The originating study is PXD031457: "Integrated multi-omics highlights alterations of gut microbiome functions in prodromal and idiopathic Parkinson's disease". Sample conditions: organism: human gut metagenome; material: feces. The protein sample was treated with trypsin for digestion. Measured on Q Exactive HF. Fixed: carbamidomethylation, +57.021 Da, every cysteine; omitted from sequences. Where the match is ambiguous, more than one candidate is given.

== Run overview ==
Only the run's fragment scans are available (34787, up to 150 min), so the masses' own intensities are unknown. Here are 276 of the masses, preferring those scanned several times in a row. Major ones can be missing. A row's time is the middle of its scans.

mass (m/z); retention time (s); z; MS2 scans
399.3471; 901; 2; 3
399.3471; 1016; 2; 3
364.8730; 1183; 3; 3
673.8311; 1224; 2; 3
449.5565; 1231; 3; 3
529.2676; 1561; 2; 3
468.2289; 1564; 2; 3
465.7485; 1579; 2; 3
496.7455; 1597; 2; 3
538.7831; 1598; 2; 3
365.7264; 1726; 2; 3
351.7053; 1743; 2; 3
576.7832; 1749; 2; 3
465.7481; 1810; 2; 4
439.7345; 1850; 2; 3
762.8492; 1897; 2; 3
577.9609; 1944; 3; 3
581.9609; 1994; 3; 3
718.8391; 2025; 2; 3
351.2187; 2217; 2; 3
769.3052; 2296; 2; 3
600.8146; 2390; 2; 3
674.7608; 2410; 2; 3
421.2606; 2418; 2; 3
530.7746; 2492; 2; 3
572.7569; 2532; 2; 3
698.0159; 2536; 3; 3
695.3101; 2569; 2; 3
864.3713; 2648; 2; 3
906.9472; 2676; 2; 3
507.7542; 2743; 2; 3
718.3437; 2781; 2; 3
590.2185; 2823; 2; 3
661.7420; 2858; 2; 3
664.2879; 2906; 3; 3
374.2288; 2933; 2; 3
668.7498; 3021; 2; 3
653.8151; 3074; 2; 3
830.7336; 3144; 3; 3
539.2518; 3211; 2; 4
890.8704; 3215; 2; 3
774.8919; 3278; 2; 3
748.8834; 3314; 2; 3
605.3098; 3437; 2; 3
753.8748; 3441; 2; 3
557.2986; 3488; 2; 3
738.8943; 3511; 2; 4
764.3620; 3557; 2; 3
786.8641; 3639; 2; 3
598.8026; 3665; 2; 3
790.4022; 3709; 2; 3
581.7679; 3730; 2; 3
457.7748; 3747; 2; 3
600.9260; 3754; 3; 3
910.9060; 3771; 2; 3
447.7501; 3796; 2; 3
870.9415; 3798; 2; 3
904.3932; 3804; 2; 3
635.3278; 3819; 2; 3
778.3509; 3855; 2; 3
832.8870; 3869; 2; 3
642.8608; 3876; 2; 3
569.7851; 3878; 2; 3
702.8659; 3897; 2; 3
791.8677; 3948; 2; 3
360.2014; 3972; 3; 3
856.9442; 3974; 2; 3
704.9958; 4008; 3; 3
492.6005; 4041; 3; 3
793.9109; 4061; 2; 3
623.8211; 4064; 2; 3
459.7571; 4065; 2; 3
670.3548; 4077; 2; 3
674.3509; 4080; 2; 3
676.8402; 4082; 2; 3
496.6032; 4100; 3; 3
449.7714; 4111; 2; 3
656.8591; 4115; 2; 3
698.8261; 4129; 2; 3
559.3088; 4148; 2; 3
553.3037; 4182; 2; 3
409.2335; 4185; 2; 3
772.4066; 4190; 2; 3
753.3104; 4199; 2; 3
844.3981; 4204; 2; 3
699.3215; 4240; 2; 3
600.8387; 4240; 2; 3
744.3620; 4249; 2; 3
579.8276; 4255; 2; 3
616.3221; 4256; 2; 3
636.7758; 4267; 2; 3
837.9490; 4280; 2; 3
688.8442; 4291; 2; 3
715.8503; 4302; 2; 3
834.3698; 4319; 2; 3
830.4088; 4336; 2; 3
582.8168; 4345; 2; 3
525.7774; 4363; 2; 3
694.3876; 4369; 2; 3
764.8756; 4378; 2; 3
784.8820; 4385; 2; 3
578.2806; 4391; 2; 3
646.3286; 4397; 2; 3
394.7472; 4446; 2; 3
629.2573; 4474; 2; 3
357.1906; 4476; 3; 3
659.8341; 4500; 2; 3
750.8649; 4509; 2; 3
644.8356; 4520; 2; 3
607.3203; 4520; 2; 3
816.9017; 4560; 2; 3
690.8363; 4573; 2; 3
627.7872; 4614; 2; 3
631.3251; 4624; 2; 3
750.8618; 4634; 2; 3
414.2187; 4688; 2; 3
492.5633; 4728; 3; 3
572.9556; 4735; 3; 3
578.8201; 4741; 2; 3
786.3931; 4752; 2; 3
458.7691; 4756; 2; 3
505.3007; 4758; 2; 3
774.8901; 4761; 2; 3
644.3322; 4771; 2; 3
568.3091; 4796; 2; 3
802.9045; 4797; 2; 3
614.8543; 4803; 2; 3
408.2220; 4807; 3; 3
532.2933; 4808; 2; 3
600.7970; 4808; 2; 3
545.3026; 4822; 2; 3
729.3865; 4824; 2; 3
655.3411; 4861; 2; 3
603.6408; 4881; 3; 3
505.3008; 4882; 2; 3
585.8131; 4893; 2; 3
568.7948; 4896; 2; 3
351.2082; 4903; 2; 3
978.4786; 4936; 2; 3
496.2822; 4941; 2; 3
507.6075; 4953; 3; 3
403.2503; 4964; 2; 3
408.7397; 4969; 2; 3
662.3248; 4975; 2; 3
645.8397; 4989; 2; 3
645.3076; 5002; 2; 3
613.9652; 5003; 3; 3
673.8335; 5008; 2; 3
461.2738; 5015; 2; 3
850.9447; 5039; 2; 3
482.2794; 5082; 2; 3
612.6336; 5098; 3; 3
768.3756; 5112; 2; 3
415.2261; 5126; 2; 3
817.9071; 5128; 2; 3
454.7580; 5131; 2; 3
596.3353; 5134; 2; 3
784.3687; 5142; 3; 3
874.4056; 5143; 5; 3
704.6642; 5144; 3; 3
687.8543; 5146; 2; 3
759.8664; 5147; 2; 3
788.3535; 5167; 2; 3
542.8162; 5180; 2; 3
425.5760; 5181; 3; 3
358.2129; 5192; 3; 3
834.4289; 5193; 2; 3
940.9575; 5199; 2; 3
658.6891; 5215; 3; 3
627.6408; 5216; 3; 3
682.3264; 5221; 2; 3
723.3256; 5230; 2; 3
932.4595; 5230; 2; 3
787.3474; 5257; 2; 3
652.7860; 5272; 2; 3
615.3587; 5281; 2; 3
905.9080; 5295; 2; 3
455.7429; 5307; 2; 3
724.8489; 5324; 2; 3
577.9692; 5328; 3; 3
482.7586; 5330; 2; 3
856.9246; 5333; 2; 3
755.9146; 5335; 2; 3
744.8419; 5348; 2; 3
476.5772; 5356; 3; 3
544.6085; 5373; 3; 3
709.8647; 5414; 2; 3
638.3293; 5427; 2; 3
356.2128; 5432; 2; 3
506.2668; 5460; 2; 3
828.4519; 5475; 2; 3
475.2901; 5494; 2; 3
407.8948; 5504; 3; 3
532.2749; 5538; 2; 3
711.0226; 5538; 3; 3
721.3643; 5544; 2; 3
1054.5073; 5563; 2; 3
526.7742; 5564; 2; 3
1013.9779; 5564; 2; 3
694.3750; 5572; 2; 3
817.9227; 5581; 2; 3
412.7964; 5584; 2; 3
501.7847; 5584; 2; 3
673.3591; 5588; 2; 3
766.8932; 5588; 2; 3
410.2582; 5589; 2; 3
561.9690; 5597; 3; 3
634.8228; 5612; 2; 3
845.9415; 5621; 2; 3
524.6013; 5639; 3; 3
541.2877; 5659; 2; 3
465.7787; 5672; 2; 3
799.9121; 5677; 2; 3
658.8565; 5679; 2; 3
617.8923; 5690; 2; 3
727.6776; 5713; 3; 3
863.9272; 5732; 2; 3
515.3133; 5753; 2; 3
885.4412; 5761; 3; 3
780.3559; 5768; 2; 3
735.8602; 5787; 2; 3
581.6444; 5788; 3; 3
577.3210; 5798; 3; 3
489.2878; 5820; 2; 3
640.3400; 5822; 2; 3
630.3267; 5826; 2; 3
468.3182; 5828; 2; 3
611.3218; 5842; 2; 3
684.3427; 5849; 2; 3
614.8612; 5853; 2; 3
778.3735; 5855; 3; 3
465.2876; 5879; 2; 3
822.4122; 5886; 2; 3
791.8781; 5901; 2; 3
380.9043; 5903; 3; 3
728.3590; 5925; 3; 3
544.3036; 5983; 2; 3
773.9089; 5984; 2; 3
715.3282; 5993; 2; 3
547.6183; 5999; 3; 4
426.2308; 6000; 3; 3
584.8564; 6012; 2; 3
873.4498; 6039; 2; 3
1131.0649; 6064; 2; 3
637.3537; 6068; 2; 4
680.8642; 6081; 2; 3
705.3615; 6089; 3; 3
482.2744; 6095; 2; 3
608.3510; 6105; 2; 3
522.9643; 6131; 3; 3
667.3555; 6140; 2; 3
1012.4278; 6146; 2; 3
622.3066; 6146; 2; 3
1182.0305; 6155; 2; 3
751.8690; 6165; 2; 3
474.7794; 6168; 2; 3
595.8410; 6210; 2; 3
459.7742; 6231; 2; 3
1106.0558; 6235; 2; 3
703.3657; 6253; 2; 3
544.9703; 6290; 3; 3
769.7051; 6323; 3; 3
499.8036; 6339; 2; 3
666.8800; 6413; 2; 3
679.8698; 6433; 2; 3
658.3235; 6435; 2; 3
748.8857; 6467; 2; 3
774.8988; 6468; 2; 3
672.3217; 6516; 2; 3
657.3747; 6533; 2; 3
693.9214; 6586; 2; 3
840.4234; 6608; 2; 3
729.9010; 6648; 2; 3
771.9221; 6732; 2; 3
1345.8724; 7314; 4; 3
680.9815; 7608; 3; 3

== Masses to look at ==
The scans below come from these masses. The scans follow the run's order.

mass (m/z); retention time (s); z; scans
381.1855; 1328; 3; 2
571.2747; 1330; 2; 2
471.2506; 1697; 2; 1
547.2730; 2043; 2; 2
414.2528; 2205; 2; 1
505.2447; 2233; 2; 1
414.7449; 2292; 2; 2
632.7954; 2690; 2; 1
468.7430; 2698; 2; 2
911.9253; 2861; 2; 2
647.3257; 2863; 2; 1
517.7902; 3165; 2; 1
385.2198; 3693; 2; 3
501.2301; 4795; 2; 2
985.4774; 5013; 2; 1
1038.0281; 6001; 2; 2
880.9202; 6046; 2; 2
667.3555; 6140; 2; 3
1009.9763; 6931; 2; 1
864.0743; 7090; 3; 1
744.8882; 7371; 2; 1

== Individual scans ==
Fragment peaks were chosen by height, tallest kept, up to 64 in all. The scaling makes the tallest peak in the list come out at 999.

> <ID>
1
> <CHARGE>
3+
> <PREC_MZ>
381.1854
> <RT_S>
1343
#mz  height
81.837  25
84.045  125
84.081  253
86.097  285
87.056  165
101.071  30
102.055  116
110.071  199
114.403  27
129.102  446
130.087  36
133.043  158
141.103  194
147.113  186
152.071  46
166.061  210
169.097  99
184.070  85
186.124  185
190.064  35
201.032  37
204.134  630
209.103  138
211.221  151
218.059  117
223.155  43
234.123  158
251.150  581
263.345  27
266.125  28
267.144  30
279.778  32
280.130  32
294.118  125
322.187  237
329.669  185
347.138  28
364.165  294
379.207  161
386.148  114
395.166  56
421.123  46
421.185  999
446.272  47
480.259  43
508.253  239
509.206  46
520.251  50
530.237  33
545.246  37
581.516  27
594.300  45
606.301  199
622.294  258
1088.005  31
ID: IHAGENVGCGK
Conf.: very high, 99%
What each peak is:
  84.045 Imm-E-18
  84.081 Imm-K-17
  86.097 Imm-L/I
  87.056 Imm-N
  102.055 Imm-E
  110.071 Imm-H
  129.102 y1-18
  130.087 y1-17
  133.043 Imm-C(cam)
  147.113 y1
  186.124 y2-18
  190.064 internal GC-28
  204.134 y2
  209.103 internal HA
  218.059 internal GC
  223.155 a2
  251.150 b2
  266.125 internal HAG
  322.187 b3
  347.138 y3-17
  364.165 y3
  379.207 b4
  395.166 internal HAGE
  421.185 y4
  480.259 a5
  508.253 b5
  520.251 y5
  594.300 a6
  622.294 b6

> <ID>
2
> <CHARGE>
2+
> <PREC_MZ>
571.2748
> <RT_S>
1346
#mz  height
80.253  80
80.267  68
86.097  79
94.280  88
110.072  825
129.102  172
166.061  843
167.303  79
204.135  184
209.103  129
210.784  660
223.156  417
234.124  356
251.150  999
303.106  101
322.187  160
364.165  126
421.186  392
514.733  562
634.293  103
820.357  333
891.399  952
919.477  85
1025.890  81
The same neutral mass as scan 1, in a different charge state and at about the same time. Recurring here: that scan's b2, b3, y2, y3 and y4.
ID: IHAGENVGCGK
Conf.: very high, 99%
What each peak is:
  86.097 Imm-L/I
  110.072 Imm-H
  129.102 y1-18
  204.135 y2
  209.103 internal HA
  223.156 a2
  251.150 b2
  322.187 b3
  364.165 y3
  421.186 y4
  514.733 y10^2
  634.293 y6
  820.357 y8
  891.399 y9

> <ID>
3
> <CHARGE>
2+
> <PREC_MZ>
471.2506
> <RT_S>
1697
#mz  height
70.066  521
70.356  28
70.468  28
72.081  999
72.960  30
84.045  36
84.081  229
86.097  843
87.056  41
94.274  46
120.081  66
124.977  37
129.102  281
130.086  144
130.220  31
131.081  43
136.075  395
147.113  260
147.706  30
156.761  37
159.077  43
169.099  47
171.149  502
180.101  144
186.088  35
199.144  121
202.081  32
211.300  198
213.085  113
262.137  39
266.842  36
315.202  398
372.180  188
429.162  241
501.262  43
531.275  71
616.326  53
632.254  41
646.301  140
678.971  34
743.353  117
ID: VVPDTDPAK
Conf.: very high, 99%
What each peak is:
  70.066 Imm-P
  72.081 Imm-V
  84.081 Imm-K-17
  129.102 y1-18
  130.086 y1-17
  147.113 y1
  169.099 internal PA
  171.149 a2
  199.144 b2
  213.085 internal PD
  315.202 y3
  372.180 y7^2
  429.162 internal PDTD
  531.275 y5
  646.301 y6
  743.353 y7

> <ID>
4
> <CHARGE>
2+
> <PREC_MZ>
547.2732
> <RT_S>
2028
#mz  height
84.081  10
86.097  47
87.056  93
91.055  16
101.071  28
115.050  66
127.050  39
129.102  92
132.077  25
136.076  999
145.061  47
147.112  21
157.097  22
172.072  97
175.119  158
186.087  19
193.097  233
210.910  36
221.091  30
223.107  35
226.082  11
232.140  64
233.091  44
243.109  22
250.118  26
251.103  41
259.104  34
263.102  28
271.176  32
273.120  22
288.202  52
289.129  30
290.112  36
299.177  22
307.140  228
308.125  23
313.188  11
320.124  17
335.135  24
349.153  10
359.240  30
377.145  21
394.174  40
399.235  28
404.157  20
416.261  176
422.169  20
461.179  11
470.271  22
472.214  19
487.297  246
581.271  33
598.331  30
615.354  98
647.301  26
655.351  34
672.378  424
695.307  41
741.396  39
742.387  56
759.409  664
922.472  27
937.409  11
ID: GGGYAGQSGAIR
Conf.: very high, 99%
What each peak is:
  86.097 Imm-L/I
  87.056 a2
  101.071 Imm-Q
  115.050 b2
  127.050 internal SG-18
  136.076 Imm-Y
  145.061 internal SG
  172.072 b3
  175.119 y1
  186.087 internal GQ
  193.097 internal GY-28
  221.091 internal GY
  271.176 y2-17
  273.120 internal GQS
  288.202 y2
  307.140 a4
  335.135 b4
  349.153 internal GGYA
  359.240 y3
  399.235 y4-17
  416.261 y4
  741.396 y8-18
  742.387 y8-17
  759.409 y8
  922.472 y9

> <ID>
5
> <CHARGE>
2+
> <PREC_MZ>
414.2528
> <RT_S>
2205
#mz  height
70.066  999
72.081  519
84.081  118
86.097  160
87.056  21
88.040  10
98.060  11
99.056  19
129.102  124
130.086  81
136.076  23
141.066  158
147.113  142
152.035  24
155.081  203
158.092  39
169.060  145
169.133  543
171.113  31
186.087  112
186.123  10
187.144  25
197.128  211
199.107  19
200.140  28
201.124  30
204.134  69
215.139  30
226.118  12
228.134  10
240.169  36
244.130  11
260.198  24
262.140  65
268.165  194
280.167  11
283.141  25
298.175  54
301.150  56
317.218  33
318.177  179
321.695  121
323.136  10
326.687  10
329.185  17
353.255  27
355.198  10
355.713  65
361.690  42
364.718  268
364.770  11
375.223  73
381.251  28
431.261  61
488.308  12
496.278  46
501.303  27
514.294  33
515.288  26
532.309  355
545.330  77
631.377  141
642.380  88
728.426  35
ID: VPVTINGK
Conf.: very high, 99%
What each peak is:
  70.066 Imm-P
  72.081 Imm-V
  84.081 Imm-K-17
  86.097 Imm-L/I
  87.056 Imm-N
  129.102 y1-18
  130.086 y1-17
  147.113 y1
  169.133 a2
  186.123 y2-18
  187.144 internal TI-28
  197.128 b2
  200.140 internal IN-28
  201.124 internal VT
  204.134 y2
  215.139 internal TI
  228.134 internal IN
  280.167 internal PVT-18
  298.175 internal PVT
  301.150 y3-17
  318.177 y3
  329.185 internal TIN
  355.713 y7-18^2
  364.718 y7^2
  431.261 y4
  514.294 y5-18
  532.309 y5
  631.377 y6
  728.426 y7

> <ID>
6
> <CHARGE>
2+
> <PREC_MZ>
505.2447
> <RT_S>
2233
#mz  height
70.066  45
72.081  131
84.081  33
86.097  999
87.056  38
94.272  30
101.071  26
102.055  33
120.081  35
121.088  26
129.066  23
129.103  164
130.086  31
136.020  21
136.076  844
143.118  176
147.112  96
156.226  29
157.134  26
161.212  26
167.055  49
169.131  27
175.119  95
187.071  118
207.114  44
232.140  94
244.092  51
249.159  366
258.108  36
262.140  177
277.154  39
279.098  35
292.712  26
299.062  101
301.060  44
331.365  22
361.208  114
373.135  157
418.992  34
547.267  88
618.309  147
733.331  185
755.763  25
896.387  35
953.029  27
ID: LYDAGEVDK
Conf.: very high, 99%
What each peak is:
  72.081 Imm-V
  84.081 Imm-K-17
  86.097 Imm-L/I
  101.071 internal AG-28
  102.055 Imm-E
  129.066 internal AG
  129.103 y1-18
  130.086 y1-17
  136.076 Imm-Y
  147.112 y1
  187.071 internal DA
  244.092 internal DAG
  249.159 a2
  258.108 internal AGE
  262.140 y2
  277.154 b2
  279.098 internal YD
  361.208 y3
  373.135 internal DAGE
  547.267 y5
  618.309 y6
  733.331 y7
  896.387 y8

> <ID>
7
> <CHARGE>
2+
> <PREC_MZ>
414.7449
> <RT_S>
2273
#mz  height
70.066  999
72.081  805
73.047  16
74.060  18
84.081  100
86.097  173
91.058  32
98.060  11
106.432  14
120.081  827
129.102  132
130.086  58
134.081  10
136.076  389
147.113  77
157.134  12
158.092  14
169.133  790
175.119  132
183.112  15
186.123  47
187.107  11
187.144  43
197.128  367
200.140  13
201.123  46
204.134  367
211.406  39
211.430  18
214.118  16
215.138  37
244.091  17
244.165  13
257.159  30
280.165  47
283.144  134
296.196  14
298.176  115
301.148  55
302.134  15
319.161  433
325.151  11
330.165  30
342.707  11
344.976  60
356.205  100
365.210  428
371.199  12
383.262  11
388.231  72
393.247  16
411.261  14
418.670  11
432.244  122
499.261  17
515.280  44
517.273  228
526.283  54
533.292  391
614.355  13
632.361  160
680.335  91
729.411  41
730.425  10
Against scan 5, this peptide measures about 0.98 Da heavier. Recurring here: scan 5's b2, y1 and y2. Shifted by that mass: scan 5's y3 to 319.161, y4 to 432.244, y5 to 533.292, y6 to 632.361, y7 to 729.411.
ID: VPVTIN[+0.9840]GK
Conf.: very high, 99%
What each peak is:
  70.066 Imm-P
  72.081 Imm-V
  74.060 Imm-T
  84.081 Imm-K-17
  86.097 Imm-L/I
  129.102 y1-18
  130.086 y1-17
  147.113 y1
  169.133 a2
  183.112 internal VT-18
  186.123 y2-18
  187.107 y2-17
  187.144 internal TI-28
  197.128 b2
  201.123 internal VT
  204.134 y2
  215.138 internal TI
  280.165 internal PVT-18
  296.196 b3
  298.176 internal PVT
  301.148 y3-18
  302.134 y3-17
  319.161 y3
  330.165 internal TIN[+0.9840]
  356.205 y7-18^2
  365.210 y7^2
  411.261 internal PVTI
  432.244 y4
  515.280 y5-18
  526.283 internal PVTIN[+0.9840]
  533.292 y5
  614.355 y6-18
  632.361 y6
  729.411 y7
  730.425 y7 13C

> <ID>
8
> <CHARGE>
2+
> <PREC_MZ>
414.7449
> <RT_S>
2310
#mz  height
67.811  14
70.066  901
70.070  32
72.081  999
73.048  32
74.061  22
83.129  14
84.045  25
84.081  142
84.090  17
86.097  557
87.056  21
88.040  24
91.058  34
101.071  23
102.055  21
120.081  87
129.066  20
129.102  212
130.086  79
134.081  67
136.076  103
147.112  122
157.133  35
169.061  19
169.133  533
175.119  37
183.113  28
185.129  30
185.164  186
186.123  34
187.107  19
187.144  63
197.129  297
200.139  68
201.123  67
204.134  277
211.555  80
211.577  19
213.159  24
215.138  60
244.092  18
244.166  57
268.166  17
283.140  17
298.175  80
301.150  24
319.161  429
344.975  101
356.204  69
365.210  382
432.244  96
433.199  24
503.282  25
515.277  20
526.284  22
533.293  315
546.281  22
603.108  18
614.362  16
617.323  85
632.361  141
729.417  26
The same precursor as scan 7. Shared peaks include that scan's y1, y2, y3, y4, y5, y6, y7 and y7^2.
ID: VPVTIN[+0.9840]GK
Conf.: very high, 99%
What each peak is:
  70.066 Imm-P
  72.081 Imm-V
  74.061 Imm-T
  84.081 Imm-K-17
  86.097 Imm-L/I
  129.102 y1-18
  130.086 y1-17
  147.112 y1
  169.133 a2
  183.113 internal VT-18
  186.123 y2-18
  187.107 y2-17
  187.144 internal TI-28
  197.129 b2
  201.123 internal VT
  204.134 y2
  215.138 internal TI
  298.175 internal PVT
  301.150 y3-18
  319.161 y3
  356.204 y7-18^2
  365.210 y7^2
  432.244 y4
  515.277 y5-18
  526.284 internal PVTIN[+0.9840]
  533.293 y5
  632.361 y6
  729.417 y7

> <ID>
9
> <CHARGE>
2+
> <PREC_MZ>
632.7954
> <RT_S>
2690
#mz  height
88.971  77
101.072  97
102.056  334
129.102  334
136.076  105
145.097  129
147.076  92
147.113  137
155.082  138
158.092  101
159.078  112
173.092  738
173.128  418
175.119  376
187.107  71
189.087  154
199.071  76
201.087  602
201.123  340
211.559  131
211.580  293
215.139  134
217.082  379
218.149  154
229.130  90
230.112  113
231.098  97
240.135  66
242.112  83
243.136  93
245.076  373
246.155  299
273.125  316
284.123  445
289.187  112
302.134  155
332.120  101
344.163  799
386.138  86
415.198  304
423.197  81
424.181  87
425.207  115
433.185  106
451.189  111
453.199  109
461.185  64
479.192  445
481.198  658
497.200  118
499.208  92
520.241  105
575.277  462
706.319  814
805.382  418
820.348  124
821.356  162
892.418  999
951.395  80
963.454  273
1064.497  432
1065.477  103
ID: AETASVMAEEAR
Conf.: very high, 99%
What each peak is:
  102.056 Imm-E
  158.092 y1-17
  159.078 internal AS
  173.092 a2
  175.119 y1
  187.107 internal SV
  201.087 b2
  229.130 y2-17
  231.098 internal ET
  246.155 y2
  284.123 b3-18
  302.134 b3
  575.277 y5
  706.319 y6
  805.382 y7
  892.418 y8
  963.454 y9
  1064.497 y10

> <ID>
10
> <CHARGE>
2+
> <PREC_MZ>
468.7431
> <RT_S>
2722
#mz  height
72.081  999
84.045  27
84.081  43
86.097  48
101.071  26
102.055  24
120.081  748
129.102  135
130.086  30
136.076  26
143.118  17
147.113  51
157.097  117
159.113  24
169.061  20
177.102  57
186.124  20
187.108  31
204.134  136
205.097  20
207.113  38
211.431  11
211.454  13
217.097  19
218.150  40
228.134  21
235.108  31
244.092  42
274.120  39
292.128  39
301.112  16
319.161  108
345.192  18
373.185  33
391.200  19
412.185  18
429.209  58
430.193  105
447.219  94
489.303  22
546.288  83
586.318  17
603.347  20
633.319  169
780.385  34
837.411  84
ID: VGFSVQDGK
Conf.: very high, 99%
What each peak is:
  72.081 Imm-V
  84.045 Imm-Q-17
  84.081 Imm-K-17
  101.071 Imm-Q
  120.081 Imm-F
  129.102 a2
  130.086 y1-17
  147.113 y1
  157.097 b2
  177.102 internal GF-28
  186.124 y2-18
  187.108 y2-17
  204.134 y2
  205.097 internal GF
  207.113 internal FS-28
  217.097 internal FS-18
  228.134 internal VQ
  235.108 internal FS
  244.092 internal QD
  274.120 internal GFS-18
  292.128 internal GFS
  301.112 internal QDG
  319.161 y3
  373.185 b4-18
  391.200 b4
  429.209 y4-18
  430.193 y4-17
  447.219 y4
  546.288 y5
  633.319 y6
  780.385 y7
  837.411 y8

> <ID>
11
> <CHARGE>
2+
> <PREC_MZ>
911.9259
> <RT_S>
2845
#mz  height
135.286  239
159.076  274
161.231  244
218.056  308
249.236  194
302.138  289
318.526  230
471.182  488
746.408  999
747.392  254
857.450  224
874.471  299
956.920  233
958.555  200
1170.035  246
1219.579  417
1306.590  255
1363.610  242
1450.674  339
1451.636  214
ID: ASVDSGSSEEQGGSSRALV
Conf.: high, 90%
What each peak is:
  159.076 b2
  746.408 y8
  857.450 y9-17
  874.471 y9
  1219.579 y12
  1306.590 y13
  1363.610 y14
  1450.674 y15

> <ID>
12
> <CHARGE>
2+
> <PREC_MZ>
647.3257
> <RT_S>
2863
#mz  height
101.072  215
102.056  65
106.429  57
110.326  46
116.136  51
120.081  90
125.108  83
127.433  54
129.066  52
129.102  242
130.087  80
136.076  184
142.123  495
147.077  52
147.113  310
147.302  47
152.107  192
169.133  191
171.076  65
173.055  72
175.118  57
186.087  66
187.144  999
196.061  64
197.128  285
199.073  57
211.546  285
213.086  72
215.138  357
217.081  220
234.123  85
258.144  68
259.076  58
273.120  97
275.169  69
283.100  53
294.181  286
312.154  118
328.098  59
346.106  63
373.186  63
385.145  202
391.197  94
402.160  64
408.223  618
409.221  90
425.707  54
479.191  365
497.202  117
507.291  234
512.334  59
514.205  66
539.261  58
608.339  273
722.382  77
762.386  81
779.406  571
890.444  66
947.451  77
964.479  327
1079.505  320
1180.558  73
ID: LTDGQGNTVNFK
Conf.: very high, 99%
What each peak is:
  101.072 Imm-Q
  120.081 Imm-F
  129.102 y1-18
  130.087 y1-17
  147.113 y1
  173.055 internal DG
  186.087 internal GQ
  187.144 a2
  197.128 b2-18
  199.073 internal TD-18
  215.138 b2
  217.081 internal TD
  273.120 internal GNT
  294.181 y2
  312.154 b3-18
  391.197 y3-17
  402.160 internal TDGQ
  408.223 y3
  409.221 y3 13C
  507.291 y4
  608.339 y5
  722.382 y6
  779.406 y7
  890.444 y8-17
  947.451 y9-17
  964.479 y9
  1079.505 y10
  1180.558 y11

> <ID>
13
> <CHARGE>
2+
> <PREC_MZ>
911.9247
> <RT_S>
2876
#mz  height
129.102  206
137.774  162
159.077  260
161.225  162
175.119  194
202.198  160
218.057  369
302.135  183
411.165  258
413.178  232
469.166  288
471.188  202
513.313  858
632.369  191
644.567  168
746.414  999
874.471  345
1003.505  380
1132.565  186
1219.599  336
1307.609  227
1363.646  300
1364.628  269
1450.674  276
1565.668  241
Same precursor as scan 11. The peaks in common include scan 11's b2, y8, y9, y12 and y15.
ID: ASVDSGSSEEQGGSSRALV
Conf.: very high, 99%
What each peak is:
  159.077 b2
  302.135 internal SVD
  632.369 y6
  746.414 y8
  874.471 y9
  1003.505 y10
  1132.565 y11
  1219.599 y12
  1363.646 y14
  1364.628 y14 13C
  1450.674 y15
  1565.668 y16

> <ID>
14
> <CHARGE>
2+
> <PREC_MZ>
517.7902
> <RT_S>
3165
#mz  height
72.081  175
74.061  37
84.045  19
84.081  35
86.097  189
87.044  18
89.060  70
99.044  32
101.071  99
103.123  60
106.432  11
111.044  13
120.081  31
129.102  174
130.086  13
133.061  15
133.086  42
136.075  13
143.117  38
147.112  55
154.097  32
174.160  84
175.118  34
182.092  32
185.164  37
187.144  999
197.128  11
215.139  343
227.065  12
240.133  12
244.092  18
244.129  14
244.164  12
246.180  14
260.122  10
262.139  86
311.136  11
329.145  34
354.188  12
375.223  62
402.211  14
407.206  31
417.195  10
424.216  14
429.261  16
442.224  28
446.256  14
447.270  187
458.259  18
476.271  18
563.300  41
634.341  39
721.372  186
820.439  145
ID: TLVSASTLDK
Conf.: very high, 99%
What each peak is:
  72.081 Imm-V
  74.061 a1
  84.081 Imm-K-17
  86.097 Imm-L/I
  129.102 y1-18
  130.086 y1-17
  147.112 y1
  187.144 a2
  197.128 b2-18
  215.139 b2
  244.129 y2-18
  260.122 internal AST
  262.139 y2
  375.223 y3
  402.211 y8-17^2
  417.195 internal STLD
  458.259 y4-18
  476.271 y4
  563.300 y5
  634.341 y6
  721.372 y7
  820.439 y8

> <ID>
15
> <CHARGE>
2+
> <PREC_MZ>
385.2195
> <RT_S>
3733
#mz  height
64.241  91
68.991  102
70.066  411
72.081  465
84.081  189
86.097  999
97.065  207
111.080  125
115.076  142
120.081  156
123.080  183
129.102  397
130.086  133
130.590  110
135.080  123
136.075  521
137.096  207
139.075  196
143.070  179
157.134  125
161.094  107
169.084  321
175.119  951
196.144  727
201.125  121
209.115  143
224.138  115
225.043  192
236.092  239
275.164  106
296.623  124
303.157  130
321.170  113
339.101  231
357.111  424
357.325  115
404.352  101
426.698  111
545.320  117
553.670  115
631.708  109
ID: unassigned

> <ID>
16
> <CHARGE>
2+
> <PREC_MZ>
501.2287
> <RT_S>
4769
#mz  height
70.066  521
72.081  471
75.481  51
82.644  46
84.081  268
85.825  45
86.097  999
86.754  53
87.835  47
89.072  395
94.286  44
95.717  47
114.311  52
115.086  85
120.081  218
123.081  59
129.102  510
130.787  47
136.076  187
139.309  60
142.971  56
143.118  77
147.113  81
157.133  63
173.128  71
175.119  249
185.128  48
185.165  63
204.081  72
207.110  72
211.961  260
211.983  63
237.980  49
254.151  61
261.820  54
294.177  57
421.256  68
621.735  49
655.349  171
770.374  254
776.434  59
ID: none found

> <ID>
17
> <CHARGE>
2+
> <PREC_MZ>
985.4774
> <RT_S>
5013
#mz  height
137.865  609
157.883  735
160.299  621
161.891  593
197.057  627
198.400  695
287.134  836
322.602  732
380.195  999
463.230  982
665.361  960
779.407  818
ID: GKNYYM[+15.9949]LYAAGGVPEHIA
Conf.: very low, 25%
Could also be: GKNYYM[+15.9949]IYAAGGVPEHIA (very low, 25%); something unlisted (low, 50%)
What each peak is under the best match:
  380.195 internal EHI
  463.230 b4
  665.361 y6
  779.407 y8

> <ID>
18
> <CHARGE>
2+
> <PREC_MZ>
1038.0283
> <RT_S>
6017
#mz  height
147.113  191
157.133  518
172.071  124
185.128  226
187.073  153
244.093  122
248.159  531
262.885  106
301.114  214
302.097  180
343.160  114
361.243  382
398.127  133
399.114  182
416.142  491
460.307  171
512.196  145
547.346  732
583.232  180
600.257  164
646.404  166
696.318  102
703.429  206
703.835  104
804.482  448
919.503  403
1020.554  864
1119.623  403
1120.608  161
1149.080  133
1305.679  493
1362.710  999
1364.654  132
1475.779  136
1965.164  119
ID: AINGEDLGGEVTDTGVSVLTK
Conf.: very high, 99%
What each peak is:
  147.113 y1
  157.133 a2
  172.071 internal NG
  185.128 b2
  187.073 internal GE
  244.093 internal GGE
  248.159 y2
  301.114 internal NGE
  302.097 internal GED
  343.160 internal DLGG
  361.243 y3
  416.142 internal NGED
  460.307 y4
  547.346 y5
  583.232 b6-17
  600.257 b6
  646.404 y6
  696.318 b7-17
  703.429 y7
  804.482 y8
  919.503 y9
  1020.554 y10
  1119.623 y11
  1120.608 y11 13C
  1305.679 y13
  1362.710 y14
  1475.779 y15

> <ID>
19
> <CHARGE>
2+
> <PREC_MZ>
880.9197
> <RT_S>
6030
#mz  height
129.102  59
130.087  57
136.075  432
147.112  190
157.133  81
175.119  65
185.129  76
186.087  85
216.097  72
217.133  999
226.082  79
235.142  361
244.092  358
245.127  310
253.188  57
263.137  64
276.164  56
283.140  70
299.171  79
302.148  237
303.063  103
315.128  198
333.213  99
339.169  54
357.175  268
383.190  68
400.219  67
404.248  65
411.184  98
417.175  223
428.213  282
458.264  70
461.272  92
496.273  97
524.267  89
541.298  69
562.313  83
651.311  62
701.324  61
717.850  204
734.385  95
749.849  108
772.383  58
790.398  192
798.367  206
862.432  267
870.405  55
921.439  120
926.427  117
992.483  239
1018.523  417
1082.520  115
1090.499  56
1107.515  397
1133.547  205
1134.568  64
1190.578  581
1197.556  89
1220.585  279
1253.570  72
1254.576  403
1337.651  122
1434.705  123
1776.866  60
ID: YVPFGN[+0.9840]GVQFEM[+15.9949]VTR
Conf.: very high, 99%
What each peak is:
  136.075 Imm-Y
  175.119 y1
  235.142 a2
  245.127 b2-18
  263.137 b2
  276.164 y2
  302.148 internal PFG
  417.175 internal PFGN[+0.9840]
  458.264 y4-64
  651.311 y5
  701.324 y12^2
  717.850 y13-64^2
  734.385 y6-64
  749.849 y13^2
  790.398 y14-18^2
  798.367 y6
  862.432 y7-64
  926.427 y7
  1018.523 y9-64
  1082.520 y9
  1133.547 y10-64
  1134.568 y10-64 13C
  1190.578 y11-64
  1197.556 y10
  1254.576 y11
  1337.651 y12-64
  1434.705 y13-64

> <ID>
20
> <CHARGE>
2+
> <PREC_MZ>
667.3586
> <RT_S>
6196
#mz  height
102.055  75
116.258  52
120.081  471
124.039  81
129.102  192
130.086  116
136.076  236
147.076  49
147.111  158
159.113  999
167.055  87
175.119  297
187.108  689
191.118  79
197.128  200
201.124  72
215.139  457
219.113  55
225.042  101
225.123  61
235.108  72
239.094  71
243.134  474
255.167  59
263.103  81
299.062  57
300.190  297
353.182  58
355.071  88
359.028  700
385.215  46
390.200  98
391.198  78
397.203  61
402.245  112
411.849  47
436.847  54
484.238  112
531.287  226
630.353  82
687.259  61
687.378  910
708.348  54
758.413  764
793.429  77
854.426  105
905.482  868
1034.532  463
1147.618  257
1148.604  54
ID: SVLEFAGVENIR
Conf.: very high, 99%
What each peak is:
  102.055 Imm-E
  120.081 Imm-F
  159.113 a2
  175.119 y1
  187.108 b2
  191.118 internal FA-28
  215.139 internal LE-28
  219.113 internal FA
  225.123 internal LE-18
  243.134 internal LE
  300.190 b3
  385.215 y3-17
  390.200 internal LEF
  402.245 y3
  531.287 y4
  630.353 y5
  687.378 y6
  758.413 y7
  905.482 y8
  1034.532 y9
  1147.618 y10
  1148.604 y10 13C

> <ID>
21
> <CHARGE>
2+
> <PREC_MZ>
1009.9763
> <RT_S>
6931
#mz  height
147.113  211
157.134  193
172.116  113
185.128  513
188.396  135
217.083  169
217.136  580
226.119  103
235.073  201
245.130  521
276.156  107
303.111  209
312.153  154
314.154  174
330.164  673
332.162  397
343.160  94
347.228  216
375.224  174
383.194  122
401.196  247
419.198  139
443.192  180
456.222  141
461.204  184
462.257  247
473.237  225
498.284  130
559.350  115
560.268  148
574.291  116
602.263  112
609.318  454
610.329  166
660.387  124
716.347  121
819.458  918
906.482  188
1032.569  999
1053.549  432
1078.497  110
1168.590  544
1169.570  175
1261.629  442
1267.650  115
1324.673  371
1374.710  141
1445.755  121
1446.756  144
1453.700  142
ID: ALM[+15.9949]SM[+15.9949]EGVDFSPLFDSLK
Conf.: very high, 99%
What each peak is:
  147.113 y1
  157.134 a2
  185.128 b2
  235.073 internal M[+15.9949]S
  314.154 b3-18
  332.162 b3
  347.228 y3
  401.196 b4-18
  419.198 b4
  462.257 y4
  473.237 internal PLFD
  560.268 internal PLFDS
  609.318 y5
  610.329 y5 13C
  819.458 y7
  906.482 y8
  1053.549 y9
  1168.590 y10
  1267.650 y11
  1324.673 y12
  1453.700 y13

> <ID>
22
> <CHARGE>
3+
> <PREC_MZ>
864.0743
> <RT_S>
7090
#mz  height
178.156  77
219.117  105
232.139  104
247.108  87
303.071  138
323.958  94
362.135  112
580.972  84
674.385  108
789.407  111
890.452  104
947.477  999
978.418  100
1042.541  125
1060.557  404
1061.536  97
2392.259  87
ID: M[+15.9949]VDVSDDSLYTTWIGTDSLLEGR picked at isotope +1
Conf.: high, 90%
What each peak is:
  219.117 a2
  232.139 y2
  247.108 b2
  362.135 b3
  674.385 y6
  789.407 y7
  890.452 y8
  947.477 y9
  978.418 b9
  1042.541 y10-18
  1060.557 y10

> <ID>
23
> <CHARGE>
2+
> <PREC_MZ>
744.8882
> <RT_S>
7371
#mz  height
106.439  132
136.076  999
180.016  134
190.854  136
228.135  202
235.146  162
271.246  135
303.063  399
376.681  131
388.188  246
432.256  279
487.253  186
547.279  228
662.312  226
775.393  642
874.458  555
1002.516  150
ID: [-17.0265]-QIYVQVIDDLSGR
Conf.: very high, 99%
What each peak is:
  136.076 Imm-Y
  228.135 internal VQ
  388.188 b3
  432.256 y4
  487.253 b4
  547.279 y5
  662.312 y6
  775.393 y7
  874.458 y8
  1002.516 y9

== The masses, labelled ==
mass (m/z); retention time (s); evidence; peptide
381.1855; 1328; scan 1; IHAGENVGCGK
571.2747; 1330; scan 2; IHAGENVGCGK
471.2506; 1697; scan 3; VVPDTDPAK
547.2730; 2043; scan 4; GGGYAGQSGAIR
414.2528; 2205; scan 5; VPVTINGK
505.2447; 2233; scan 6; LYDAGEVDK
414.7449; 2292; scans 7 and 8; VPVTIN[+0.9840]GK
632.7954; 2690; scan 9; AETASVMAEEAR
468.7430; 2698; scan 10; VGFSVQDGK
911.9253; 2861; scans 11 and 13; ASVDSGSSEEQGGSSRALV
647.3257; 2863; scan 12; LTDGQGNTVNFK
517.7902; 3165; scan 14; TLVSASTLDK
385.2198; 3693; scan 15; no label
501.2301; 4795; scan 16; no label
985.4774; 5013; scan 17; GKNYYM[+15.9949]LYAAGGVPEHIA (only a guess)
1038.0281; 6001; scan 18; AINGEDLGGEVTDTGVSVLTK
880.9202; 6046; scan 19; YVPFGN[+0.9840]GVQFEM[+15.9949]VTR
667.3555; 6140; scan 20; SVLEFAGVENIR
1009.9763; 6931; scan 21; ALM[+15.9949]SM[+15.9949]EGVDFSPLFDSLK
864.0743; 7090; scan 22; M[+15.9949]VDVSDDSLYTTWIGTDSLLEGR picked at isotope +1
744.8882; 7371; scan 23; [-17.0265]-QIYVQVIDDLSGR